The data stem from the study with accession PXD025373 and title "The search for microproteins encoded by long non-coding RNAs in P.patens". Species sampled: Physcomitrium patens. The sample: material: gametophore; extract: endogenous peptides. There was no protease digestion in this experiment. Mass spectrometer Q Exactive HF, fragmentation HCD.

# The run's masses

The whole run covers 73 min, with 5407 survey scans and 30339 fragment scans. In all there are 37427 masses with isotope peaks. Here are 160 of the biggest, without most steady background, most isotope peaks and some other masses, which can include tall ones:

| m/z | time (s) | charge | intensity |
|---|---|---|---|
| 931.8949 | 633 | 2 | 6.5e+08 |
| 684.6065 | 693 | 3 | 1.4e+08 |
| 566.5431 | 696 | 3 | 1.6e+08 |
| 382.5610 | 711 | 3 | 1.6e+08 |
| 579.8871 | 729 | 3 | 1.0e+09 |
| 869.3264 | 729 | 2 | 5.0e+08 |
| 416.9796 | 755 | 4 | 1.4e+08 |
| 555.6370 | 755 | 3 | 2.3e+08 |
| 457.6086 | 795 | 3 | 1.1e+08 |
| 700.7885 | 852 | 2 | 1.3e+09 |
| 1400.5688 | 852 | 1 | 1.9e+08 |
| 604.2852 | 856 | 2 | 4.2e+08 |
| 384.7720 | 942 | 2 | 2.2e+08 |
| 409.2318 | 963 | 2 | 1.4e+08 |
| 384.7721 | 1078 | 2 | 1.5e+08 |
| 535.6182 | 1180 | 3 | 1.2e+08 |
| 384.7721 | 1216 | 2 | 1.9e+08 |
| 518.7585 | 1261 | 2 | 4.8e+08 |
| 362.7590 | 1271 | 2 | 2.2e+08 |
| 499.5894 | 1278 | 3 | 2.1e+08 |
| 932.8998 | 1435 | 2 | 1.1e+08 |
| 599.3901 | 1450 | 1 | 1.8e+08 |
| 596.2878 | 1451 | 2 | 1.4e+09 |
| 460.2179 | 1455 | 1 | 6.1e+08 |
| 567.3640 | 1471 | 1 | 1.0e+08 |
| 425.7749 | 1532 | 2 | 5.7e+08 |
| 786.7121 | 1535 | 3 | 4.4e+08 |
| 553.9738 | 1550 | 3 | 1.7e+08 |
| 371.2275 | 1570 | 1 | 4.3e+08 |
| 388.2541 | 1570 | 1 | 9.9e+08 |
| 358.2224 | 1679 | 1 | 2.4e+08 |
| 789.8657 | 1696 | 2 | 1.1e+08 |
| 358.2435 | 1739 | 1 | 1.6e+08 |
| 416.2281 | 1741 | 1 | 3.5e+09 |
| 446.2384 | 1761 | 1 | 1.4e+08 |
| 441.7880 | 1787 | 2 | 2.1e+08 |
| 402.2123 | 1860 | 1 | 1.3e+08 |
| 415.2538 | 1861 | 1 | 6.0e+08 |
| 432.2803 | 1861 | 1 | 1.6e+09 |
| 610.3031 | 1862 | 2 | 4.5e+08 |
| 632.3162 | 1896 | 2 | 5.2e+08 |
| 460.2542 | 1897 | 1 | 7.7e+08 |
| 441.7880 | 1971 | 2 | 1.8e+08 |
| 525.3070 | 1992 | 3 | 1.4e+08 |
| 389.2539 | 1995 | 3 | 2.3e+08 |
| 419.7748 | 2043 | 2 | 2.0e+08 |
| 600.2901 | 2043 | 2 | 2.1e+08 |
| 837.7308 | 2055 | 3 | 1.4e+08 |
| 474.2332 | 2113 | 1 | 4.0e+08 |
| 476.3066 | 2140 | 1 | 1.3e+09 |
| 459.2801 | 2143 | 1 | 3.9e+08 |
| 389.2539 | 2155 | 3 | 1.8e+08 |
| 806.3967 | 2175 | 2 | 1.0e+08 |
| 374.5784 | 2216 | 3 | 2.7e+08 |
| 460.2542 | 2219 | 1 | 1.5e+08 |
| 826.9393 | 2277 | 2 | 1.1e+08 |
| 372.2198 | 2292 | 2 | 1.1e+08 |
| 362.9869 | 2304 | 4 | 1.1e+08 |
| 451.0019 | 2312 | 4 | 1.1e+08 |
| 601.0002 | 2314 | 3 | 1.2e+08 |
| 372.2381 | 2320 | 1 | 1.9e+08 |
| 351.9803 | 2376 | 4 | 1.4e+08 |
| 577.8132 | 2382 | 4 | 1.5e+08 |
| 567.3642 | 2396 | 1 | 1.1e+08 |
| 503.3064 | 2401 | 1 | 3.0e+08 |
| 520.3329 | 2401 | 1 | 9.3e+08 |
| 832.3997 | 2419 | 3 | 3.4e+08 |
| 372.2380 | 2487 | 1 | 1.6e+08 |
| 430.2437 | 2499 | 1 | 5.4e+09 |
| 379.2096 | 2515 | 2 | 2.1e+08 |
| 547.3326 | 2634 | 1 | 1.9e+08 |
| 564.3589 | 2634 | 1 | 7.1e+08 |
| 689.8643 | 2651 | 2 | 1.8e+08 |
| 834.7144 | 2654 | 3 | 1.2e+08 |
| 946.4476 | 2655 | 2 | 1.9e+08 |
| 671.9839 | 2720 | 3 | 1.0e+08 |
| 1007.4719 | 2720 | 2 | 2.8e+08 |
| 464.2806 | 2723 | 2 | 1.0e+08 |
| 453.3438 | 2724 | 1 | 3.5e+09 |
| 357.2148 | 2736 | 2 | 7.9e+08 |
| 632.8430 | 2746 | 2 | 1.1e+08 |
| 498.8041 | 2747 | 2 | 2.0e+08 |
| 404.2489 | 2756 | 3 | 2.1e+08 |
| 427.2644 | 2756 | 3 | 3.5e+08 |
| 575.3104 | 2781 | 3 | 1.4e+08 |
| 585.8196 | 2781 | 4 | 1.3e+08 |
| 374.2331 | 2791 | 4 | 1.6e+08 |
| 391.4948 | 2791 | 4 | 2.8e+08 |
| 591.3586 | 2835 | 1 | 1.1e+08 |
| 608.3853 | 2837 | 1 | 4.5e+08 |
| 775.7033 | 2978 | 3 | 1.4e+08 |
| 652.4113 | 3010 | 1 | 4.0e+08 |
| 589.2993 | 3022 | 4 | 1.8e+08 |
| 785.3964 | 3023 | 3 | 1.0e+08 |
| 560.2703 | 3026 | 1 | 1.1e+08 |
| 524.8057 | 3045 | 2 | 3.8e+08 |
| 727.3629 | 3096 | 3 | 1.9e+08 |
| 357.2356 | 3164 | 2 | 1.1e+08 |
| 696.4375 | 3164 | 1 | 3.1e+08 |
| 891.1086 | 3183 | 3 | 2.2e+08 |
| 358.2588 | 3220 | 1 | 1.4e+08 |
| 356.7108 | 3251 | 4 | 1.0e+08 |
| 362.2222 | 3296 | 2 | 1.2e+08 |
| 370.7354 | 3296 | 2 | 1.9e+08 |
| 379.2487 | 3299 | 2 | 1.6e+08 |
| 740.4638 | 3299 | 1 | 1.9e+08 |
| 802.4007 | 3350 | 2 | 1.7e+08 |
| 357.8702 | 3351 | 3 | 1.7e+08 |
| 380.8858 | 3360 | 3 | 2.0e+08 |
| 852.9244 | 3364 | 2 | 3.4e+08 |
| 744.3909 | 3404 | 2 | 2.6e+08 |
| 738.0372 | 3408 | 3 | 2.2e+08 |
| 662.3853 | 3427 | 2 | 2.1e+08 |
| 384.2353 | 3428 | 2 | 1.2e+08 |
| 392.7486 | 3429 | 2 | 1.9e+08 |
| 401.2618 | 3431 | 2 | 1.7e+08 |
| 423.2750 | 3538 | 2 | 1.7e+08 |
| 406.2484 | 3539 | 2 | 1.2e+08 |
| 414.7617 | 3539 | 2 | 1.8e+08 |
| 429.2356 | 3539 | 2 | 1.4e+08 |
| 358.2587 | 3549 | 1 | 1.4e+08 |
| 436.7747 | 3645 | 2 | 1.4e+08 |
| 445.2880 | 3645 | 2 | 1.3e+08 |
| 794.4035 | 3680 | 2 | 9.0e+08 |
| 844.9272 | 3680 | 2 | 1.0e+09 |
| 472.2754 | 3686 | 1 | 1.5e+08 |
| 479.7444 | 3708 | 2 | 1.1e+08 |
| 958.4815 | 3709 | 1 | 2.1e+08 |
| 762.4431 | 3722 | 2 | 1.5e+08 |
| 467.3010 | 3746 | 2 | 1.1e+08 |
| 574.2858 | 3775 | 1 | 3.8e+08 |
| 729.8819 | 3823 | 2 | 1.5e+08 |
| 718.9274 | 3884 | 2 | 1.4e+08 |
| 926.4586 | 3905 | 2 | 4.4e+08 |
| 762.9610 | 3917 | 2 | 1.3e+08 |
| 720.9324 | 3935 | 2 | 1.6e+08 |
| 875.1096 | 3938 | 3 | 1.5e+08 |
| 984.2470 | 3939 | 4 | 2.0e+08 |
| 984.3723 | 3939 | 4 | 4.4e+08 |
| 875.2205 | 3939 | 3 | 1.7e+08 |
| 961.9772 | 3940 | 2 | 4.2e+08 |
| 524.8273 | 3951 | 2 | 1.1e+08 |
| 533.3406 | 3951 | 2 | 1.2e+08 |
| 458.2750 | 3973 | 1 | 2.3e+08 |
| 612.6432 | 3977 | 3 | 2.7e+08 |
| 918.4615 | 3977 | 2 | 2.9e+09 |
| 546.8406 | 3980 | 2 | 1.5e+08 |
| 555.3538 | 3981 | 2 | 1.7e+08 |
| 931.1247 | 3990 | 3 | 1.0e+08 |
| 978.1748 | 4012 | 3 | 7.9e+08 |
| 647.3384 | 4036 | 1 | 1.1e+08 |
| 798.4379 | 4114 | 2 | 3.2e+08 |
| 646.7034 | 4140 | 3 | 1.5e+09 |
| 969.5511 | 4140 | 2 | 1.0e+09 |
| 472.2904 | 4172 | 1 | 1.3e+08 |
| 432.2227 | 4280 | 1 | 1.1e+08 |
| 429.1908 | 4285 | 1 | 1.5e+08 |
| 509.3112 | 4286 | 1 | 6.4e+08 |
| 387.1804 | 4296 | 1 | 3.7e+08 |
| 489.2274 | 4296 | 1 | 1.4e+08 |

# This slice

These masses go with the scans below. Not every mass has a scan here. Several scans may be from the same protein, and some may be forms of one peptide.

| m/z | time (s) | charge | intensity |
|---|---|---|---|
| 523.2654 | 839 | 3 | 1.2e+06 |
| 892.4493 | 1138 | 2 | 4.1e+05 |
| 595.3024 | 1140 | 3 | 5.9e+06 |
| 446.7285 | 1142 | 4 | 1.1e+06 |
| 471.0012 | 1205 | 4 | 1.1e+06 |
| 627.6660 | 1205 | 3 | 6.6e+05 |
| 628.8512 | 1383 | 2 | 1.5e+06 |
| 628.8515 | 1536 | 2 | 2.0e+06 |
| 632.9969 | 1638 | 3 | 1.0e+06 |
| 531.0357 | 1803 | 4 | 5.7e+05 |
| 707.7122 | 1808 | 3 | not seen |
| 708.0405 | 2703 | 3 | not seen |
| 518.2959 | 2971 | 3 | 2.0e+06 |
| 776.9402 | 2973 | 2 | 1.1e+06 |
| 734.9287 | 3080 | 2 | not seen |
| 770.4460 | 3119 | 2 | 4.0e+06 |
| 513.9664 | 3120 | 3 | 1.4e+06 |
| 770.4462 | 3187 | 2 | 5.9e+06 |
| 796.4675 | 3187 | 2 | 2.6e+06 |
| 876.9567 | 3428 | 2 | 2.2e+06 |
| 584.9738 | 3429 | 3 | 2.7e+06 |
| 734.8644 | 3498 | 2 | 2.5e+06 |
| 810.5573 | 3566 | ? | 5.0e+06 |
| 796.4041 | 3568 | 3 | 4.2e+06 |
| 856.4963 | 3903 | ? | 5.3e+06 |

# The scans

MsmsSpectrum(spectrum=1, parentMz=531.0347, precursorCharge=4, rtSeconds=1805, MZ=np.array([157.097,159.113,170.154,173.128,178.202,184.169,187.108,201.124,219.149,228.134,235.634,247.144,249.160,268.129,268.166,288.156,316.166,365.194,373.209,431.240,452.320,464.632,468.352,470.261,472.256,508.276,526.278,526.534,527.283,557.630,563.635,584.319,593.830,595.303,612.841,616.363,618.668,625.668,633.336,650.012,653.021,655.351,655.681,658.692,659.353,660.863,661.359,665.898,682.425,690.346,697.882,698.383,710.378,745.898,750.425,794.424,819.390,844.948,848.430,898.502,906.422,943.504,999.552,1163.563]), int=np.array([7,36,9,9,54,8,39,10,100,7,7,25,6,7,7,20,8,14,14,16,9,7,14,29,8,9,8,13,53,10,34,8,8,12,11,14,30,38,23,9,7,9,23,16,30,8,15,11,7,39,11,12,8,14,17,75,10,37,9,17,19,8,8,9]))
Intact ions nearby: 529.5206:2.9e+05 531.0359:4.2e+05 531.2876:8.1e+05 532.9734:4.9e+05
Peak labels: y3 373.21, y3^2 187.11, y4 470.26, y4^2 235.63, y5 527.28, y6 690.35, y7 819.39, y8 906.42, y11 1163.56, y13^2 710.38, y14^2 745.90, y15^2 794.42, y16^2 844.95, y16^3 563.64, y18^3 625.67, y19^3 658.69, b2 247.14, b3-18 316.17, a2 219.15, parent-18^4 526.53, internal-VT-28 173.13, internal-VT 201.12, internal-SVT 288.16
Possible peptides:
1. FVSVTPAKKGSISEYGPPEK - near certain
Source protein: 23 kDa subunit of oxygen evolving system of photosystem II (LOC112288622, A0A2K1JUF3)

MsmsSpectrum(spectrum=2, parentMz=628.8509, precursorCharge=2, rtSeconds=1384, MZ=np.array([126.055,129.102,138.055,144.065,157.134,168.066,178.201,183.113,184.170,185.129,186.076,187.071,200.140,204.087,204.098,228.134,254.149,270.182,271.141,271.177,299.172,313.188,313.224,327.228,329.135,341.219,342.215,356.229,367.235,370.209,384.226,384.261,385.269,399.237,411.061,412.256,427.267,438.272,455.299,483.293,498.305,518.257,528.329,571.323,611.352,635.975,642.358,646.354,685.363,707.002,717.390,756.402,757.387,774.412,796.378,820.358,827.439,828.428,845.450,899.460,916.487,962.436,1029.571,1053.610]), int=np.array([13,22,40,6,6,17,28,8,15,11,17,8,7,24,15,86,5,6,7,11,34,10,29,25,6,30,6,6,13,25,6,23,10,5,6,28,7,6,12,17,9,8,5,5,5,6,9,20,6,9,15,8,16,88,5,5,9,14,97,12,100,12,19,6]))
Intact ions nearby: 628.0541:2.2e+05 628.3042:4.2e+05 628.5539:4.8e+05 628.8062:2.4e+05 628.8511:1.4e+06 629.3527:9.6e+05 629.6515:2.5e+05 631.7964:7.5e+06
Peak labels: y2 204.10, y6 518.26, y7 646.35, y8 717.39, y9 774.41, y10 845.45, y11 916.49, y12 1029.57, b3 228.13, b4 341.22, b5 412.26, b6 483.29, b8 611.35, b13 1053.61, y2-17 187.07, y9-18 756.40, y9-17 757.39, y10-18 827.44, y10-17 828.43, y11-17 899.46, a3 200.14, a4 313.22, a5 384.26, a6 455.30, internal-IA-28 157.13, internal-IA 185.13, internal-GVI 270.18, internal-AAGA 271.14, internal-IAAG 313.19, internal-GAKV 356.23
Possible peptides:
1. AGVIAAGAKVGSANA - likely
2. AGVLAAGAKVGSANA - long shot
Source protein: 23 kDa subunit of oxygen evolving system of photosystem II (LOC112288622, A0A2K1JUF3)

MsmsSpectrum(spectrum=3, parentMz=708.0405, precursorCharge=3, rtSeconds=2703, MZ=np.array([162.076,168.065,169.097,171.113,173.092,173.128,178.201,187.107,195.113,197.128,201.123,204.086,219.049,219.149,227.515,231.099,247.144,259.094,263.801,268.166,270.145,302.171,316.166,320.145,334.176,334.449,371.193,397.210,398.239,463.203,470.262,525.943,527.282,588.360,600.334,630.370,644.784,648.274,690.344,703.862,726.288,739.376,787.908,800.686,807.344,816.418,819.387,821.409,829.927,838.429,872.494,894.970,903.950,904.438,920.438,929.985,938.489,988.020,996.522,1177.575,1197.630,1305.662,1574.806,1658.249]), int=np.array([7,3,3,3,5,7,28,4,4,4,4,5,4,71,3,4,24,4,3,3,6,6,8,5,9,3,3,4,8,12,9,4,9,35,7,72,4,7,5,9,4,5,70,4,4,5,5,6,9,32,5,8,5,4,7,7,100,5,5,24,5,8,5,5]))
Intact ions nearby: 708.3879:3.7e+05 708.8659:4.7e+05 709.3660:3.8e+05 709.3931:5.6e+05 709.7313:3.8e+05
Peak labels: y3^2 187.11, y4 470.26, y5 527.28, y6 690.34, y7 819.39, y8 920.44, y11 1177.58, y12 1305.66, y13^2 703.86, y14^2 739.38, y15 1574.81, y15^2 787.91, y16^2 838.43, y17^2 894.97, y18^2 938.49, y19^2 988.02, b2 247.14, b3 334.18, y18-17^2 929.99, b3-18 316.17, a2 219.15, internal-PA 169.10, internal-AT 173.09, internal-SI-28 173.13, internal-PP 195.11, internal-SI 201.12, internal-TE 231.10, internal-TPA 270.15, internal-SIT 302.17, internal-TPAT 371.19, internal-PATK 398.24
Possible peptides:
1. FVSITPATKGSITEYGPPEK - near certain
Source protein: a variant or close relative of 23 kDa subunit of oxygen evolving system of photosystem II (LOC112288622, A0A2K1JUF3)

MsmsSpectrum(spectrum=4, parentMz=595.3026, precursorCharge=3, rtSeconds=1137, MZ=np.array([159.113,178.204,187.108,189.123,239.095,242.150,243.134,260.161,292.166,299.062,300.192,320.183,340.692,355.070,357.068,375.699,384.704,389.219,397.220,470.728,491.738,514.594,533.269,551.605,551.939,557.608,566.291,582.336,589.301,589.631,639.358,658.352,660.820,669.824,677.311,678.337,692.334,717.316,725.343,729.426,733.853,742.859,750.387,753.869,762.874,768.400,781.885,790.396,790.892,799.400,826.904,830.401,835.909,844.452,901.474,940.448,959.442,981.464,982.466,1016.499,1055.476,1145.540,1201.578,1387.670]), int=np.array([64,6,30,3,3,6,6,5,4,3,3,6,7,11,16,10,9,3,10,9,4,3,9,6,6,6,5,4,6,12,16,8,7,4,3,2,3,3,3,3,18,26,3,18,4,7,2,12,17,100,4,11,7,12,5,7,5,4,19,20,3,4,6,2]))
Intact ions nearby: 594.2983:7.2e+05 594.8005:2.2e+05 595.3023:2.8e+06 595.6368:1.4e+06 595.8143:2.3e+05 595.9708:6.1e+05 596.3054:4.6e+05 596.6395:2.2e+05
Peak labels: y2 260.16, y3 397.22, y5 582.34, y6 639.36, y6^2 320.18, y7 768.40, y7^2 384.70, y9 940.45, y9^2 470.73, y10 1055.48, y13^2 692.33, y14^2 742.86, y15^2 799.40, y15^3 533.27, y16^3 566.29, b2 187.11, b3 300.19, b7 729.43, b8 844.45, b9 901.47, b10 1016.50, b11 1145.54, b14 1387.67, b15^2 762.87, b16^2 826.90, y2-18 242.15, y2-17 243.13, y7-18 750.39, y7-18^2 375.70, y14-18^2 733.85, y15-18^2 790.40, y15-17^2 790.89, b15-18^2 753.87, a2 159.11, parent-18^3 589.30, parent-17^3 589.63
Possible peptides:
1. SVLTRTADGDEGGKHQL - near certain
Source protein: 23 kDa subunit of oxygen evolving system of photosystem II (LOC112288622, A0A2K1JUF3)

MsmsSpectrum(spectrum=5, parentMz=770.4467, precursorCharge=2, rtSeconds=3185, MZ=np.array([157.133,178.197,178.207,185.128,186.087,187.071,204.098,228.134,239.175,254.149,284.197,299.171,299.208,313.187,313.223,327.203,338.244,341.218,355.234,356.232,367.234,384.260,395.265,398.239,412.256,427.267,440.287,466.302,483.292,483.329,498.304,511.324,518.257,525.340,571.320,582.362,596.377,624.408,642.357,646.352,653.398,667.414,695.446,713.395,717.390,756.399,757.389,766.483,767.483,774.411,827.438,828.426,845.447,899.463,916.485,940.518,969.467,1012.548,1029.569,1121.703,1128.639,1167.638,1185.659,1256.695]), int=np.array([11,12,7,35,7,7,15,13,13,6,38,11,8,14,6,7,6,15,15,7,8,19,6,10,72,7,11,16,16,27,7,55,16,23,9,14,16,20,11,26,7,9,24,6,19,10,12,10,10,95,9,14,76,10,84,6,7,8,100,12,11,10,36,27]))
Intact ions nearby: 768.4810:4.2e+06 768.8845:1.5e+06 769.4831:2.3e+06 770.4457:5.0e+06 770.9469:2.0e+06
Peak labels: y2 204.10, y6 518.26, y7 646.35, y8 717.39, y9 774.41, y10 845.45, y11 916.49, y12 1029.57, y13 1128.64, y14 1185.66, y15 1256.70, b2 185.13, b3 284.20, b4 355.23, b5 412.26, b6 511.32, b7 624.41, b8 695.45, b9 766.48, b13 1121.70, y2-18 186.09, y2-17 187.07, y9-18 756.40, y9-17 757.39, y10-18 827.44, y10-17 828.43, y11-17 899.46, y12-17 1012.55, y14-18 1167.64, a2 157.13, a5 384.26, a6 483.33, internal-VAG 228.13, internal-AKV 299.21, internal-IAAG 313.19, internal-VAGV 327.20, internal-LVAG 341.22, internal-GAKV 356.23, b9 iso1 767.48
Possible peptides:
1. ALVAGVIAAGAKVGSANA - likely
2. ALVAGVLAAGAKVGSANA - long shot
Source protein: 23 kDa subunit of oxygen evolving system of photosystem II (LOC112288622, A0A2K1JUF3)

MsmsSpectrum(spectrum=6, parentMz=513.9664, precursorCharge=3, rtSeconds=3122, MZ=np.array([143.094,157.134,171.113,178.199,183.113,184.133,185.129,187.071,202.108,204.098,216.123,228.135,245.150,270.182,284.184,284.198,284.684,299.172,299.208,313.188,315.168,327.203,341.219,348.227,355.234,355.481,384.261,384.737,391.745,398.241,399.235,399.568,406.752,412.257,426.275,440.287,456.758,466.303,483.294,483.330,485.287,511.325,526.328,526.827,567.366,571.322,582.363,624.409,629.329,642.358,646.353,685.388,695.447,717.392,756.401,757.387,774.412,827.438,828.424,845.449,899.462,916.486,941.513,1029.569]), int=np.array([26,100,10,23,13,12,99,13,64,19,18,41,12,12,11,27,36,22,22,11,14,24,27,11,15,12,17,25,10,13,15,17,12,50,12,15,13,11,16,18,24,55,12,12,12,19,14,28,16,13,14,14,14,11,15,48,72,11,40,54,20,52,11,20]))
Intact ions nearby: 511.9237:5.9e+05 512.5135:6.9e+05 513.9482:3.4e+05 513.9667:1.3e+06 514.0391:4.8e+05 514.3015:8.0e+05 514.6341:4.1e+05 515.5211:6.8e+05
Peak labels: y2 204.10, y7 646.35, y8 717.39, y9 774.41, y10 845.45, y11 916.49, y12 1029.57, b2 185.13, b3 284.20, b4 355.23, b5 412.26, b6 511.33, b7 624.41, b8 695.45, y2-17 187.07, y7-17 629.33, y7-17^2 315.17, y9-18 756.40, y9-17 757.39, y10-18 827.44, y10-17 828.42, y11-17 899.46, a2 157.13, a5 384.26, a6 483.33, internal-VA 171.11, internal-VAG 228.14, internal-GVI 270.18, internal-AKV 299.21, internal-IAAG 313.19, internal-VAGV 327.20, internal-LVAG 341.22
Possible peptides:
1. ALVAGVIAAGAKVGSANA - likely
2. ALVAGVLAAGAKVGSANA - long shot
Source protein: 23 kDa subunit of oxygen evolving system of photosystem II (LOC112288622, A0A2K1JUF3)

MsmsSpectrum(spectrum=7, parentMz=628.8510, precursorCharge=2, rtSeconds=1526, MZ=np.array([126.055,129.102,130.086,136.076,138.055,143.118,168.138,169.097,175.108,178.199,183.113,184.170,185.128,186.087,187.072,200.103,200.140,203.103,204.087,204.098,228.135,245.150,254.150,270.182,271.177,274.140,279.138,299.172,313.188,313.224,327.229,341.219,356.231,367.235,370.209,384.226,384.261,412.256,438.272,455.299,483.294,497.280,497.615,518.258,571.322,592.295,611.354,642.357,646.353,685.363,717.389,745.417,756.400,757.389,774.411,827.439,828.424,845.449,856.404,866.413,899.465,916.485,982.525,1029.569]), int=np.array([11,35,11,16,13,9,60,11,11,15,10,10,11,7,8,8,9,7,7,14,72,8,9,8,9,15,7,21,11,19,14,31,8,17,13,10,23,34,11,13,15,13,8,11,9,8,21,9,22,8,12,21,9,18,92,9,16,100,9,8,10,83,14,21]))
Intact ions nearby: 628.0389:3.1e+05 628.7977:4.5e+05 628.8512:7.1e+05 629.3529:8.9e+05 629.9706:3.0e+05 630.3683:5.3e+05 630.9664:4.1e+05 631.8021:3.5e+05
Peak labels: y2 204.10, y6 518.26, y7 646.35, y8 717.39, y9 774.41, y10 845.45, y11 916.49, y12 1029.57, b3 228.14, b4 341.22, b5 412.26, b6 483.29, b8 611.35, y2-18 186.09, y2-17 187.07, y9-18 756.40, y9-17 757.39, y10-18 827.44, y10-17 828.42, y11-17 899.47, a3 200.14, a4 313.22, a5 384.26, a6 455.30, internal-IA 185.13, internal-AAG 200.10, internal-GVI 270.18, internal-IAAG 313.19, internal-GAKV 356.23
Possible peptides:
1. AGVIAAGAKVGSANA - likely
2. AGVLAAGAKVGSANA - long shot
Source protein: 23 kDa subunit of oxygen evolving system of photosystem II (LOC112288622, A0A2K1JUF3)

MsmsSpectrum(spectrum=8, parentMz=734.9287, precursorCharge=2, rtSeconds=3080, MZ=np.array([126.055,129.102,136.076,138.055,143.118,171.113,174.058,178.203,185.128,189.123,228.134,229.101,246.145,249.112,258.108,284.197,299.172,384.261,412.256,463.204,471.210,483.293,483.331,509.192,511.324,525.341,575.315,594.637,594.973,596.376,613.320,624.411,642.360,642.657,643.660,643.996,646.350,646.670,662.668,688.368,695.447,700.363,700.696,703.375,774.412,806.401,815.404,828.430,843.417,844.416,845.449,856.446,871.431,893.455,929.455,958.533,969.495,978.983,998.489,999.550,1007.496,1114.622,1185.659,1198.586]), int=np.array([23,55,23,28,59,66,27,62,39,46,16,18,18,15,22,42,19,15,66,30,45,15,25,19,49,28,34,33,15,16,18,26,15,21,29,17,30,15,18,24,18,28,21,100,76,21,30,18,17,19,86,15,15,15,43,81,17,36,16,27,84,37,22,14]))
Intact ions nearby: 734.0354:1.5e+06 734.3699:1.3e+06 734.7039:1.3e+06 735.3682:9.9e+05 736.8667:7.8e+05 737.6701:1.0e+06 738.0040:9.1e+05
Peak labels: y6 575.32, y7 646.35, y8 703.38, y9 774.41, y10 845.45, y11 958.53, y13 1114.62, y14 1185.66, b2 185.13, b3 284.20, b5 412.26, b6 511.32, b7 624.41, b8 695.45, y10-17 828.43, a5 384.26, a6 483.33, internal-VAG 228.13
Possible peptides:
1. ALVAGVIAAGAKVGSAN - likely
2. ALVAGVLAAGAKVGSAN - long shot
Source protein: 23 kDa subunit of oxygen evolving system of photosystem II (LOC112288622, A0A2K1JUF3)

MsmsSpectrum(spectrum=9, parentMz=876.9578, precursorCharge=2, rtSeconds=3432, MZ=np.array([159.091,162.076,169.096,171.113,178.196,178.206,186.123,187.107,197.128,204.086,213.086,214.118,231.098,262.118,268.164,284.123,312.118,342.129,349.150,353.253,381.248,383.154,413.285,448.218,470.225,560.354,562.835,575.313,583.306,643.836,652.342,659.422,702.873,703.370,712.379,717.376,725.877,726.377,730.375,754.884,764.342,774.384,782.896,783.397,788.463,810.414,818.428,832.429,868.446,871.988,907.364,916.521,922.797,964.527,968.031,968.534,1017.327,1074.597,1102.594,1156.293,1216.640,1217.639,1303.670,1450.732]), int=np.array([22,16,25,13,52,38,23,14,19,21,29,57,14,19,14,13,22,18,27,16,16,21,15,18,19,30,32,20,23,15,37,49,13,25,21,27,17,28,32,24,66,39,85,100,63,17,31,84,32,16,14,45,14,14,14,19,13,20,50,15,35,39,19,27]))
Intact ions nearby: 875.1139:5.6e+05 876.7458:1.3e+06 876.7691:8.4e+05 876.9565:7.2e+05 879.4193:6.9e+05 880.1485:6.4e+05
Peak labels: b4 413.29, b5 560.35, b6 659.42, b7 788.46, b9 916.52, b10 1102.59, b11 1216.64, b12 1303.67, b12^2 652.34, b13 1450.73, b13^2 725.88, b14^2 782.90, b15^2 832.43, y2-18 171.11, b3-17 268.16, b14-17^2 774.38, a10 1074.60, parent-17^2 868.45, internal-NSF 349.15, internal-SFNV 448.22, Imm-W 159.09, b13^2 iso1 726.38, b14^2 iso1 783.40, b11 iso1 1217.64
Possible peptides:
1. GVKKFVEGAWNSFNVA - near certain
Source protein: 23 kDa subunit of oxygen evolving system of photosystem II (LOC112288622, A0A2K1JUF3)

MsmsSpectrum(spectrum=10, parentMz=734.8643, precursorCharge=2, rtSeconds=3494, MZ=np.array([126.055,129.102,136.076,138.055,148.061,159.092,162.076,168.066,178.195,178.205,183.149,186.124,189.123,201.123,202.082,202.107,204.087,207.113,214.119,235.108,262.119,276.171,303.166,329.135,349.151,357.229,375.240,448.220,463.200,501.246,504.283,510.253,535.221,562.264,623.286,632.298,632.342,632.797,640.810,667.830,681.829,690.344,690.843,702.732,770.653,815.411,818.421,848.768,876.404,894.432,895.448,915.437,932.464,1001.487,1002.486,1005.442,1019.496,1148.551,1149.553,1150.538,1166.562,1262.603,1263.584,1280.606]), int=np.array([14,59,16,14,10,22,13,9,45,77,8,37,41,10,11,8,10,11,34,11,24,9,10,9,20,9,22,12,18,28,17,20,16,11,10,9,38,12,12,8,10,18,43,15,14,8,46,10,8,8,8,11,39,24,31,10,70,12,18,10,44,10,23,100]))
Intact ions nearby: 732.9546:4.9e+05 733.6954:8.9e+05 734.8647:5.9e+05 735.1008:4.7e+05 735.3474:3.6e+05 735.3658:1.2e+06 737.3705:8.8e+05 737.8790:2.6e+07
Compared with scan 9, the neutral mass is about 284.19 Da lighter. Moved by the same mass: scan 9's b5 to 276.17 (b2 here), b6 to 375.24 (b3 here), b7 to 504.28 (b4 here), b9 to 632.34 (b6 here), b10 to 818.42 (b7 here).
Peak labels: y2 189.12, y3 303.17, b2 276.17, b3 375.24, b4 504.28, b6 632.34, b7 818.42, b8 932.46, b9 1019.50, b9^2 510.25, b10 1166.56, b11 1280.61, b11^2 640.81, b12^2 690.34, b3-18 357.23, b8-17 915.44, b9-18 1001.49, b9-18^2 501.25, b10-18 1148.55, b11-18 1262.60, b11-17 1263.58, b11-17^2 632.30, b12-17^2 681.83, internal-NV-28 186.12, internal-NS 202.08, internal-SF-28 207.11, internal-NV 214.12, internal-SF 235.11, internal-FN 262.12, internal-NSF 349.15, internal-SFNV 448.22, Imm-W 159.09, b11-17^2 iso1 632.80
Possible peptides:
1. KFVEGAWNSFNVA - near certain
Source protein: 23 kDa subunit of oxygen evolving system of photosystem II (LOC112288622, A0A2K1JUF3)

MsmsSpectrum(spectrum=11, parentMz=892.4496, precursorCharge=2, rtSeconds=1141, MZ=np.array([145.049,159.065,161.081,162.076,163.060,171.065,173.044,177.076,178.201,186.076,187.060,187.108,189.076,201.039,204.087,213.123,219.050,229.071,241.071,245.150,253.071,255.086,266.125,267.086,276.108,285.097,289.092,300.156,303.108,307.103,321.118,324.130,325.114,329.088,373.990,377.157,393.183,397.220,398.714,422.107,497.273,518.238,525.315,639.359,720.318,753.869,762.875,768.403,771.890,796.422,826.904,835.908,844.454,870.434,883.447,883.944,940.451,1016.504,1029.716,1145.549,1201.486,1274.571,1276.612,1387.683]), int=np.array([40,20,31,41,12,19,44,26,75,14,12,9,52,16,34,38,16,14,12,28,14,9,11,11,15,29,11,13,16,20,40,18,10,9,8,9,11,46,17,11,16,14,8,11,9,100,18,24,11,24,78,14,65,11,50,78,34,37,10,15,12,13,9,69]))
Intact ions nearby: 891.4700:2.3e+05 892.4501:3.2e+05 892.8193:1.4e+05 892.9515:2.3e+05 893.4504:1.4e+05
Same neutral mass as scan 4, at another charge and at about the same time. The peaks in common include scan 4's b11, b14, b15^2, b16^2, y3, y6, y7 and y9.
Peak labels: y3 397.22, y4 525.32, y6 639.36, y7 768.40, y9 940.45, b2 187.11, b8 844.45, b10 1016.50, b11 1145.55, b14 1387.68, b15^2 762.88, b16^2 826.90, b15-18^2 753.87, parent-18^2 883.45, parent-17^2 883.94
Possible peptides:
1. SVLTRTADGDEGGKHQL - near certain
Source protein: 23 kDa subunit of oxygen evolving system of photosystem II (LOC112288622, A0A2K1JUF3)

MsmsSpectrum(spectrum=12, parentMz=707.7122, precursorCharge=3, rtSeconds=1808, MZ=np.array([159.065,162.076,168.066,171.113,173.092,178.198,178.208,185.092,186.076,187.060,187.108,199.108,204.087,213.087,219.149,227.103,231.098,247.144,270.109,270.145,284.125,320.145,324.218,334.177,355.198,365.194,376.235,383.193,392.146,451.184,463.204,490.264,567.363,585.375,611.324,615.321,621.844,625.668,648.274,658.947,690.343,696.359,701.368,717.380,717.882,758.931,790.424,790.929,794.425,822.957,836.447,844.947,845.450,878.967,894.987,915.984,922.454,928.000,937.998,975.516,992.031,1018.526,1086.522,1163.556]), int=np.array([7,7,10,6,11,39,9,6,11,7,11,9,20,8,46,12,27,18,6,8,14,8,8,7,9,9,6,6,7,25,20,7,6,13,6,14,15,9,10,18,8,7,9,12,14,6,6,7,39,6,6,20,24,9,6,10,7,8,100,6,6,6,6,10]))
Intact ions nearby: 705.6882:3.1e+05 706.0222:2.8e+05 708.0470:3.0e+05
Same neutral mass as scan 1, at another charge and at about the same time. The peaks in common include that scan's b2, y3^2, y6, y11, y15^2, y16^2 and y18^3.
Peak labels: y3^2 187.11, y6 690.34, y11 1163.56, y15^2 794.43, y16^2 844.95, y18^2 938.00, y18^3 625.67, b2 247.14, b3 334.18, y3-18 355.20, y13-18^2 701.37, a2 219.15, internal-TPA 270.15, y16^2 iso1 845.45
Possible peptides:
1. FVSVTPAKKGSISEYGPPEK - very likely
Source protein: 23 kDa subunit of oxygen evolving system of photosystem II (LOC112288622, A0A2K1JUF3)

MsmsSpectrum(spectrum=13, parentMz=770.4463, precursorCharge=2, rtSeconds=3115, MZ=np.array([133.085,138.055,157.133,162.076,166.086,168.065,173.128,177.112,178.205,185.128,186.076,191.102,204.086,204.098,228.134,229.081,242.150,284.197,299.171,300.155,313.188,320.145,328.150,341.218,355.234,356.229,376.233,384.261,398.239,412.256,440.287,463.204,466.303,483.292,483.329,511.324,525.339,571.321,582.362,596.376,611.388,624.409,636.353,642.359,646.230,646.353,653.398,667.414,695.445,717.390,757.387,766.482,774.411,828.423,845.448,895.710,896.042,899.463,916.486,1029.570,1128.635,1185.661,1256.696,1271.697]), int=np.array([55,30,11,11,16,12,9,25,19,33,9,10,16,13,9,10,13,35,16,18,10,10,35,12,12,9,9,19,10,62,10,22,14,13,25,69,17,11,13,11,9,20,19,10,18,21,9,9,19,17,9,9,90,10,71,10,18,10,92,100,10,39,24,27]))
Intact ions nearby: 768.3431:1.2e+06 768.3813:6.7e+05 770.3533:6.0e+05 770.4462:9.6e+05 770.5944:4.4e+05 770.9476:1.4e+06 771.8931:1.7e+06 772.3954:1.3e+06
Peak labels: y2 204.10, y7 646.35, y8 717.39, y9 774.41, y10 845.45, y11 916.49, y12 1029.57, y13 1128.64, y14 1185.66, y15 1256.70, b2 185.13, b3 284.20, b4 355.23, b5 412.26, b6 511.32, b7 624.41, b8 695.45, b9 766.48, y9-17 757.39, y10-17 828.42, y11-17 899.46, a2 157.13, a5 384.26, a6 483.33, internal-VAG 228.13, internal-IAAG 313.19, internal-LVAG 341.22, internal-GAKV 356.23
Possible peptides:
1. ALVAGVIAAGAKVGSANA - likely
2. ALVAGVLAAGAKVGSANA - long shot
Source protein: 23 kDa subunit of oxygen evolving system of photosystem II (LOC112288622, A0A2K1JUF3)

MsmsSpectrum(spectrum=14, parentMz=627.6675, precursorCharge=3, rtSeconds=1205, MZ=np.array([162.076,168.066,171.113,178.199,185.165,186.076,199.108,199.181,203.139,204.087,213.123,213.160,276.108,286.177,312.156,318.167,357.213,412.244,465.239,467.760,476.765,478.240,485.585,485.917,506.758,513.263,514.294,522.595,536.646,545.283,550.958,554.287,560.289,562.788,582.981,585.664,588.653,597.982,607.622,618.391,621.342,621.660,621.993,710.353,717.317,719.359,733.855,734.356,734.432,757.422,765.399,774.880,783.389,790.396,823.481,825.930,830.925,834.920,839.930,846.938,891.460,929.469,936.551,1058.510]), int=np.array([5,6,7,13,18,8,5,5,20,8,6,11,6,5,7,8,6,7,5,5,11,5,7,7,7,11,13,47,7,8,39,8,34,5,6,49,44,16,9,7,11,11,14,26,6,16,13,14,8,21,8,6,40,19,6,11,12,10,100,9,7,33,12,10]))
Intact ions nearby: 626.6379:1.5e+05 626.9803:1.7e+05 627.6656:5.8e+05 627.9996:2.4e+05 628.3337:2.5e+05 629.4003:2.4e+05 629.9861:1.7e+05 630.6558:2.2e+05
Peak labels: y2 203.14, y8 823.48, y8^2 412.24, y9^2 476.77, y11^2 562.79, y16^2 834.92, y17^2 891.46, b2 213.16, b7 757.42, b9 929.47, b9^2 465.24, b10 1058.51, b14^2 719.36, b15^2 783.39, b16^2 839.93, y9-18^2 467.76, b14-18^2 710.35, b15-17^2 774.88, b16-18^2 830.93, a2 185.17, parent-18^3 621.66, parent-17^3 621.99
Possible peptides:
1. VLTRTADGDEGGKHQLIA - near certain
Source protein: 23 kDa subunit of oxygen evolving system of photosystem II (LOC112288622, A0A2K1JUF3)

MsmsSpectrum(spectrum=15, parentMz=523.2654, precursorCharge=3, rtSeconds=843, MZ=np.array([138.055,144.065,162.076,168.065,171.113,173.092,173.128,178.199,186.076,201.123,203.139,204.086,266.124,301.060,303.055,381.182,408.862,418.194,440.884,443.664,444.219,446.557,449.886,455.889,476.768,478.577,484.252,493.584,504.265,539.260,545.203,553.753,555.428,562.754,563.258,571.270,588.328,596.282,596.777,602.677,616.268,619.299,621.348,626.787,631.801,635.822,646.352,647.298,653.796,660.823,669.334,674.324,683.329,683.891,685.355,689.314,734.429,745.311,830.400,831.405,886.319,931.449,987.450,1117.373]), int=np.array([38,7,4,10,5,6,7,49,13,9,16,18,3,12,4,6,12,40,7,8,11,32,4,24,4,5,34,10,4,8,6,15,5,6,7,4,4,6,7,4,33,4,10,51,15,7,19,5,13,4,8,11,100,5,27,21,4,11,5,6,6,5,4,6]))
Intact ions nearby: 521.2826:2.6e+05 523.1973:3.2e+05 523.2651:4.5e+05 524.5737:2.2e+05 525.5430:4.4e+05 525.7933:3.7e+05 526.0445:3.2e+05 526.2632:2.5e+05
Compared with scan 14, the neutral mass is about 313.21 Da lighter. The peaks in common include that scan's y2 and y9^2. Moved by the same mass, divided by the ion's charge: that scan's b7 to 444.22 (b4 here), b9 to 616.27 (b6 here), b10 to 745.31 (b7 here), b14^2 to 562.75 (b11^2 here), b15^2 to 626.79 (b12^2 here).
Peak labels: y2 203.14, y9^2 476.77, b4 444.22, b6 616.27, b7 745.31, b10 987.45, b11^2 562.75, b12^2 626.79, b13^2 683.33, b11-18^2 553.75, b13-18^2 674.32, b11^2 iso1 563.26
Possible peptides:
1. RTADGDEGGKHQLIA - near certain
Source protein: 23 kDa subunit of oxygen evolving system of photosystem II (LOC112288622, A0A2K1JUF3)

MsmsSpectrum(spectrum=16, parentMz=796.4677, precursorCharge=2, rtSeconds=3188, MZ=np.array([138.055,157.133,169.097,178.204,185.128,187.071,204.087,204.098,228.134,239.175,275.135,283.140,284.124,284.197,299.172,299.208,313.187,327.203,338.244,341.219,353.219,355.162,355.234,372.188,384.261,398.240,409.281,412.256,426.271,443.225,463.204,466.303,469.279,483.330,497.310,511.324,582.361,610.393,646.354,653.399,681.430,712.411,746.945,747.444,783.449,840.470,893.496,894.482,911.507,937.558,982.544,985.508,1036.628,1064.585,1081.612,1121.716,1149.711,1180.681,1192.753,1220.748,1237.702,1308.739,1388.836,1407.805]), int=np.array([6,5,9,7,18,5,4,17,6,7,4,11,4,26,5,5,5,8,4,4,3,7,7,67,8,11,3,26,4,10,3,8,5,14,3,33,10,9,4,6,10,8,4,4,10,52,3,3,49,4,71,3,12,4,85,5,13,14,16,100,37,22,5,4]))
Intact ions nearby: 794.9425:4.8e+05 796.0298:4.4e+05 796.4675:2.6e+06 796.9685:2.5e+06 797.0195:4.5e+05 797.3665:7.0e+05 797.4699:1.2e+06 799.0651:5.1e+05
Peak labels: y2 204.10, y3 275.14, y4 372.19, y5 443.23, y7 712.41, y8 783.45, y9 840.47, y10 911.51, y11 982.54, y12 1081.61, y13 1180.68, y14 1237.70, y15 1308.74, y16 1407.81, b2 185.13, b3 284.20, b4 355.23, b5 412.26, b6 511.32, b7 610.39, b8 681.43, b12 1036.63, b13 1149.71, b14 1220.75, b16 1388.84, y2-17 187.07, y4-17 355.16, y10-17 894.48, y12-17 1064.59, y15-17^2 646.35, a2 157.13, a5 384.26, a6 483.33, a13 1121.72, a14 1192.75, internal-AP 169.10, internal-VAG 228.13, internal-PAN 283.14, internal-VAAG 299.17, internal-VAGV 327.20, internal-LVAG 341.22, internal-IAPA 353.22
Possible peptides:
1. ALVAGVVAAGARIAPANA - near certain
Source protein: a variant or close relative of 23 kDa subunit of oxygen evolving system of photosystem II (LOC112288622, A0A2K1JUF3)

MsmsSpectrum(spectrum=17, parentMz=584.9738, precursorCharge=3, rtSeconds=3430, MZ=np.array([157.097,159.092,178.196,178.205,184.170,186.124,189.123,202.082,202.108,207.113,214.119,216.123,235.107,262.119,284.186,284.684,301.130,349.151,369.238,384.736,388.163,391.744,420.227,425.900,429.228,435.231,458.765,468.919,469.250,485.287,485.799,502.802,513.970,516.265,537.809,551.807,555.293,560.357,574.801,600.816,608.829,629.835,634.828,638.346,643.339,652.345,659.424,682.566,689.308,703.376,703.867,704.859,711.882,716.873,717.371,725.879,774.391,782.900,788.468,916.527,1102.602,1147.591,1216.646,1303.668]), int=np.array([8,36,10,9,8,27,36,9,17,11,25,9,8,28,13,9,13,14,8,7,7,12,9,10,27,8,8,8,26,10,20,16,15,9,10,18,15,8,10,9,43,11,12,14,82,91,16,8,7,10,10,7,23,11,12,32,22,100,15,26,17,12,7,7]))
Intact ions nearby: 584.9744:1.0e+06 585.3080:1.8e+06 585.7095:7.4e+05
Same neutral mass as scan 9, at another charge and at about the same time. Shared peaks include that scan's b6, b7, b9, b10, b11, b12^2, b13^2 and b14^2.
Peak labels: y2 189.12, b2 157.10, b5 560.36, b6 659.42, b7 788.47, b9 916.53, b9^2 458.77, b10 1102.60, b10^2 551.81, b11 1216.65, b11^2 608.83, b12^2 652.35, b13^2 725.88, b14^2 782.90, b12-18^2 643.34, b13-18^2 716.87, b13-17^2 717.37, b14-17^2 774.39, internal-NV-28 186.12, internal-NS 202.08, internal-SF-28 207.11, internal-NV 214.12, internal-SF 235.11, internal-FN 262.12, internal-WN 301.13, internal-NSF 349.15, internal-WNS 388.16, Imm-W 159.09
Possible peptides:
1. GVKKFVEGAWNSFNVA - near certain
Source protein: 23 kDa subunit of oxygen evolving system of photosystem II (LOC112288622, A0A2K1JUF3)

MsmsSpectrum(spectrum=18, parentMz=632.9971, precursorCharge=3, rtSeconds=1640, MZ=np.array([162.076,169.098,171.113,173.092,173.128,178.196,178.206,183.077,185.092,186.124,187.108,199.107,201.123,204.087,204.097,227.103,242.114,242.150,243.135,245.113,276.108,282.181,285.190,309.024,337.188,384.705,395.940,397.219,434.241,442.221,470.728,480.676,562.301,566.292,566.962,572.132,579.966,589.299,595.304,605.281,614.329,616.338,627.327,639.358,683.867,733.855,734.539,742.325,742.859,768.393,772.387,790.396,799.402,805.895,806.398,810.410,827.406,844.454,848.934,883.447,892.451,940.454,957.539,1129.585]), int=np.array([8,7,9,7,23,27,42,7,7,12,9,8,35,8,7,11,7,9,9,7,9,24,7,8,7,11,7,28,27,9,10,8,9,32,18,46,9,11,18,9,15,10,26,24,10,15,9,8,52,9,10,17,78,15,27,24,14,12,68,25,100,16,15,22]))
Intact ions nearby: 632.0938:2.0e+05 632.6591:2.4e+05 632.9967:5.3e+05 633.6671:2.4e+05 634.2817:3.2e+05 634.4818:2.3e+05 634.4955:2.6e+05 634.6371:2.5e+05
Compared with scan 4, the neutral mass is about 113.08 Da heavier. Shared peaks include scan 4's y6, y7, y7^2, y9, y9^2, y14^2, y15^2 and y16^3. Moved by the same mass, divided by the ion's charge: scan 4's b8 to 957.54 (b9 here), b10 to 1129.59 (b11 here), b16^2 to 883.45 (b17^2 here).
Peak labels: y3 397.22, y6 639.36, y7 768.39, y7^2 384.71, y8^2 442.22, y9 940.45, y9^2 470.73, y14^2 742.86, y15^2 799.40, y16^2 848.93, y16^3 566.29, y17^2 892.45, y17^3 595.30, b2 201.12, b9 957.54, b11 1129.59, b17^2 883.45, y2-18 242.15, y2-17 243.14, y12-18^2 605.28, y14-18^2 733.86, y15-18^2 790.40, b3-18 282.18, b16-18^2 810.41, a2 173.13, parent-17^3 627.33, internal-SV-18 169.10, internal-TA 173.09, internal-GK 186.12, internal-SV 187.11
Possible peptides:
1. LSVLTRTADGDEGGKHQL - near certain
Source protein: 23 kDa subunit of oxygen evolving system of photosystem II (LOC112288622, A0A2K1JUF3)

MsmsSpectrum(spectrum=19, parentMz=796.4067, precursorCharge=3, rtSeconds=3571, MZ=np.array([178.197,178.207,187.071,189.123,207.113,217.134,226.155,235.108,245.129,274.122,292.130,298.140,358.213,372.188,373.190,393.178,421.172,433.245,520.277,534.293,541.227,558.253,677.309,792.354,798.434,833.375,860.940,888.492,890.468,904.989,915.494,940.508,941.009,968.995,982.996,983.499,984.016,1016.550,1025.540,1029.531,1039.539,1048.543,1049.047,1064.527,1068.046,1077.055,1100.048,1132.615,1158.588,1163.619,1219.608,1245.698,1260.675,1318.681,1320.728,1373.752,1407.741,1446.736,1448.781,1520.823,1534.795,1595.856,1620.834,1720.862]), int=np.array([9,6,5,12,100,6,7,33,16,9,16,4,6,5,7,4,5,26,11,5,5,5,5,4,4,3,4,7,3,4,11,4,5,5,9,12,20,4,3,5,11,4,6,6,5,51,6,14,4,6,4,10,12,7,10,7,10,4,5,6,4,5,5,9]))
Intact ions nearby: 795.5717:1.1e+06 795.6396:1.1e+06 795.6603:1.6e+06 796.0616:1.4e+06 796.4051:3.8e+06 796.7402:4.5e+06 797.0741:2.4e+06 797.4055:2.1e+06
Peak labels: y2 189.12, y4 433.25, y5 534.29, y12 1320.73, y14 1448.78, y15 1595.86, y15^2 798.43, y17^2 904.99, y18^2 940.51, y19^2 984.02, y20^2 1048.54, y21^2 1077.06, y22^2 1158.59, b2 235.11, b3 292.13, b4 421.17, b8 792.35, b21^2 1100.05, y13-18 1373.75, y20-18^2 1039.54, y21-18^2 1068.05, b3-18 274.12, a2 207.11, a4 393.18, internal-GE 187.07, internal-PF-28 217.13, internal-PK 226.16, internal-PF 245.13, internal-PFI 358.21, internal-SANV 372.19, y18^2 iso1 941.01, y20^2 iso1 1049.05
Possible peptides:
1. AYGESANVFGAPKKQTGFTPFIG - near certain
Source protein: 23 kDa subunit of oxygen evolving system of photosystem II (LOC112288622, A0A2K1JUF3)

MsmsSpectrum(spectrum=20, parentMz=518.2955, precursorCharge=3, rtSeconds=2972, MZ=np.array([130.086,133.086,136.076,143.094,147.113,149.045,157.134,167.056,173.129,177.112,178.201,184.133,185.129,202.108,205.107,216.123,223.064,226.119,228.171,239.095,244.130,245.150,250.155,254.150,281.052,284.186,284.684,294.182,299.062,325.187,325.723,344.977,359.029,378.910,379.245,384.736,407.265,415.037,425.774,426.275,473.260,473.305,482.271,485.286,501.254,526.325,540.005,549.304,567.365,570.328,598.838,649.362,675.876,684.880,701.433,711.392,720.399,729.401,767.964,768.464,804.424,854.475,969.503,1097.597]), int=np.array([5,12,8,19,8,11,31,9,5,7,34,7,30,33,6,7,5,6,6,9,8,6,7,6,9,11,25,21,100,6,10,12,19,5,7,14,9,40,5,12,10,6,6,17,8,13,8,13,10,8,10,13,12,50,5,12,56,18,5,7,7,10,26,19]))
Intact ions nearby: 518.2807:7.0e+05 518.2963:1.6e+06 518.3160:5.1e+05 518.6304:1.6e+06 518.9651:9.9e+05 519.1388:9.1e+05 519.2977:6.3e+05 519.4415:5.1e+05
Peak labels: y1 147.11, y2 294.18, y3 407.27, y4 570.33, y7 854.48, y8 969.50, y9 1097.60, y9^2 549.30, y10^2 598.84, y11^2 649.36, y12^2 684.88, y13^2 720.40, b2 185.13, y1-17 130.09, y12-18^2 675.88, y13-18^2 711.39, a2 157.13, a3 228.17, internal-AAT-18 226.12, internal-AAT 244.13, Imm-Y 136.08
Possible peptides:
1. IAATVKDGNLYLFK - near certain
Source protein: 23 kDa subunit of oxygen evolving system of photosystem II (LOC112288622, A0A2K1JUF3)

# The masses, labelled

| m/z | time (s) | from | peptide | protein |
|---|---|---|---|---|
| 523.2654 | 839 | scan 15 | RTADGDEGGKHQLIA | 23 kDa subunit of oxygen evolving system of photosystem II (A0A2K1JUF3) |
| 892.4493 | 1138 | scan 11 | SVLTRTADGDEGGKHQL | 23 kDa subunit of oxygen evolving system of photosystem II (A0A2K1JUF3) |
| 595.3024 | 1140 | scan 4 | SVLTRTADGDEGGKHQL | 23 kDa subunit of oxygen evolving system of photosystem II (A0A2K1JUF3) |
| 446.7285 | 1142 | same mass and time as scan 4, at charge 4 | SVLTRTADGDEGGKHQL | 23 kDa subunit of oxygen evolving system of photosystem II (A0A2K1JUF3) |
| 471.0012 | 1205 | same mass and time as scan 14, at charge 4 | VLTRTADGDEGGKHQLIA | 23 kDa subunit of oxygen evolving system of photosystem II (A0A2K1JUF3) |
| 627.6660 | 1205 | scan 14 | VLTRTADGDEGGKHQLIA | 23 kDa subunit of oxygen evolving system of photosystem II (A0A2K1JUF3) |
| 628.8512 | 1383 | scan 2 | AGVIAAGAKVGSANA (I or L uncertain) | 23 kDa subunit of oxygen evolving system of photosystem II (A0A2K1JUF3) |
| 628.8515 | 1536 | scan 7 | AGVIAAGAKVGSANA (I or L uncertain) | 23 kDa subunit of oxygen evolving system of photosystem II (A0A2K1JUF3) |
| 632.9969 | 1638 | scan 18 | LSVLTRTADGDEGGKHQL | 23 kDa subunit of oxygen evolving system of photosystem II (A0A2K1JUF3) |
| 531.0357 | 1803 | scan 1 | FVSVTPAKKGSISEYGPPEK | 23 kDa subunit of oxygen evolving system of photosystem II (A0A2K1JUF3) |
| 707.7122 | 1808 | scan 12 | FVSVTPAKKGSISEYGPPEK | 23 kDa subunit of oxygen evolving system of photosystem II (A0A2K1JUF3) |
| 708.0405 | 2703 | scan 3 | FVSITPATKGSITEYGPPEK | a variant or close relative of 23 kDa subunit of oxygen evolving system of photosystem II (A0A2K1JUF3) |
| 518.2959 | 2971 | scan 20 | IAATVKDGNLYLFK | 23 kDa subunit of oxygen evolving system of photosystem II (A0A2K1JUF3) |
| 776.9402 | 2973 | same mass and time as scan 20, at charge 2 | IAATVKDGNLYLFK | 23 kDa subunit of oxygen evolving system of photosystem II (A0A2K1JUF3) |
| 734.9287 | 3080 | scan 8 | ALVAGVIAAGAKVGSAN (I or L uncertain) | 23 kDa subunit of oxygen evolving system of photosystem II (A0A2K1JUF3) |
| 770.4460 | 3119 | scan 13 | ALVAGVIAAGAKVGSANA (I or L uncertain) | 23 kDa subunit of oxygen evolving system of photosystem II (A0A2K1JUF3) |
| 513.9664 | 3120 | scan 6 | ALVAGVIAAGAKVGSANA (I or L uncertain) | 23 kDa subunit of oxygen evolving system of photosystem II (A0A2K1JUF3) |
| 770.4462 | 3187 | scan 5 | ALVAGVIAAGAKVGSANA (I or L uncertain) | 23 kDa subunit of oxygen evolving system of photosystem II (A0A2K1JUF3) |
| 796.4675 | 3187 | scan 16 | ALVAGVVAAGARIAPANA | a variant or close relative of 23 kDa subunit of oxygen evolving system of photosystem II (A0A2K1JUF3) |
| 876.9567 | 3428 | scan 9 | GVKKFVEGAWNSFNVA | 23 kDa subunit of oxygen evolving system of photosystem II (A0A2K1JUF3) |
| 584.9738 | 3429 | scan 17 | GVKKFVEGAWNSFNVA | 23 kDa subunit of oxygen evolving system of photosystem II (A0A2K1JUF3) |
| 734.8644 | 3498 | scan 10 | KFVEGAWNSFNVA | 23 kDa subunit of oxygen evolving system of photosystem II (A0A2K1JUF3) |
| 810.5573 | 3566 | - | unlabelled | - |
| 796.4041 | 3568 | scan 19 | AYGESANVFGAPKKQTGFTPFIG | 23 kDa subunit of oxygen evolving system of photosystem II (A0A2K1JUF3) |
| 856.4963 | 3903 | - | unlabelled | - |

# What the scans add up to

- Scans 1, 2, 3, 4, 5, 6, 7, 8, 9, 10, 11, 12, 13, 14, 15, 16, 17, 18, 19 and 20: 14 peptides of 23 kDa subunit of oxygen evolving system of photosystem II (LOC112288622, A0A2K1JUF3) or of its close relatives.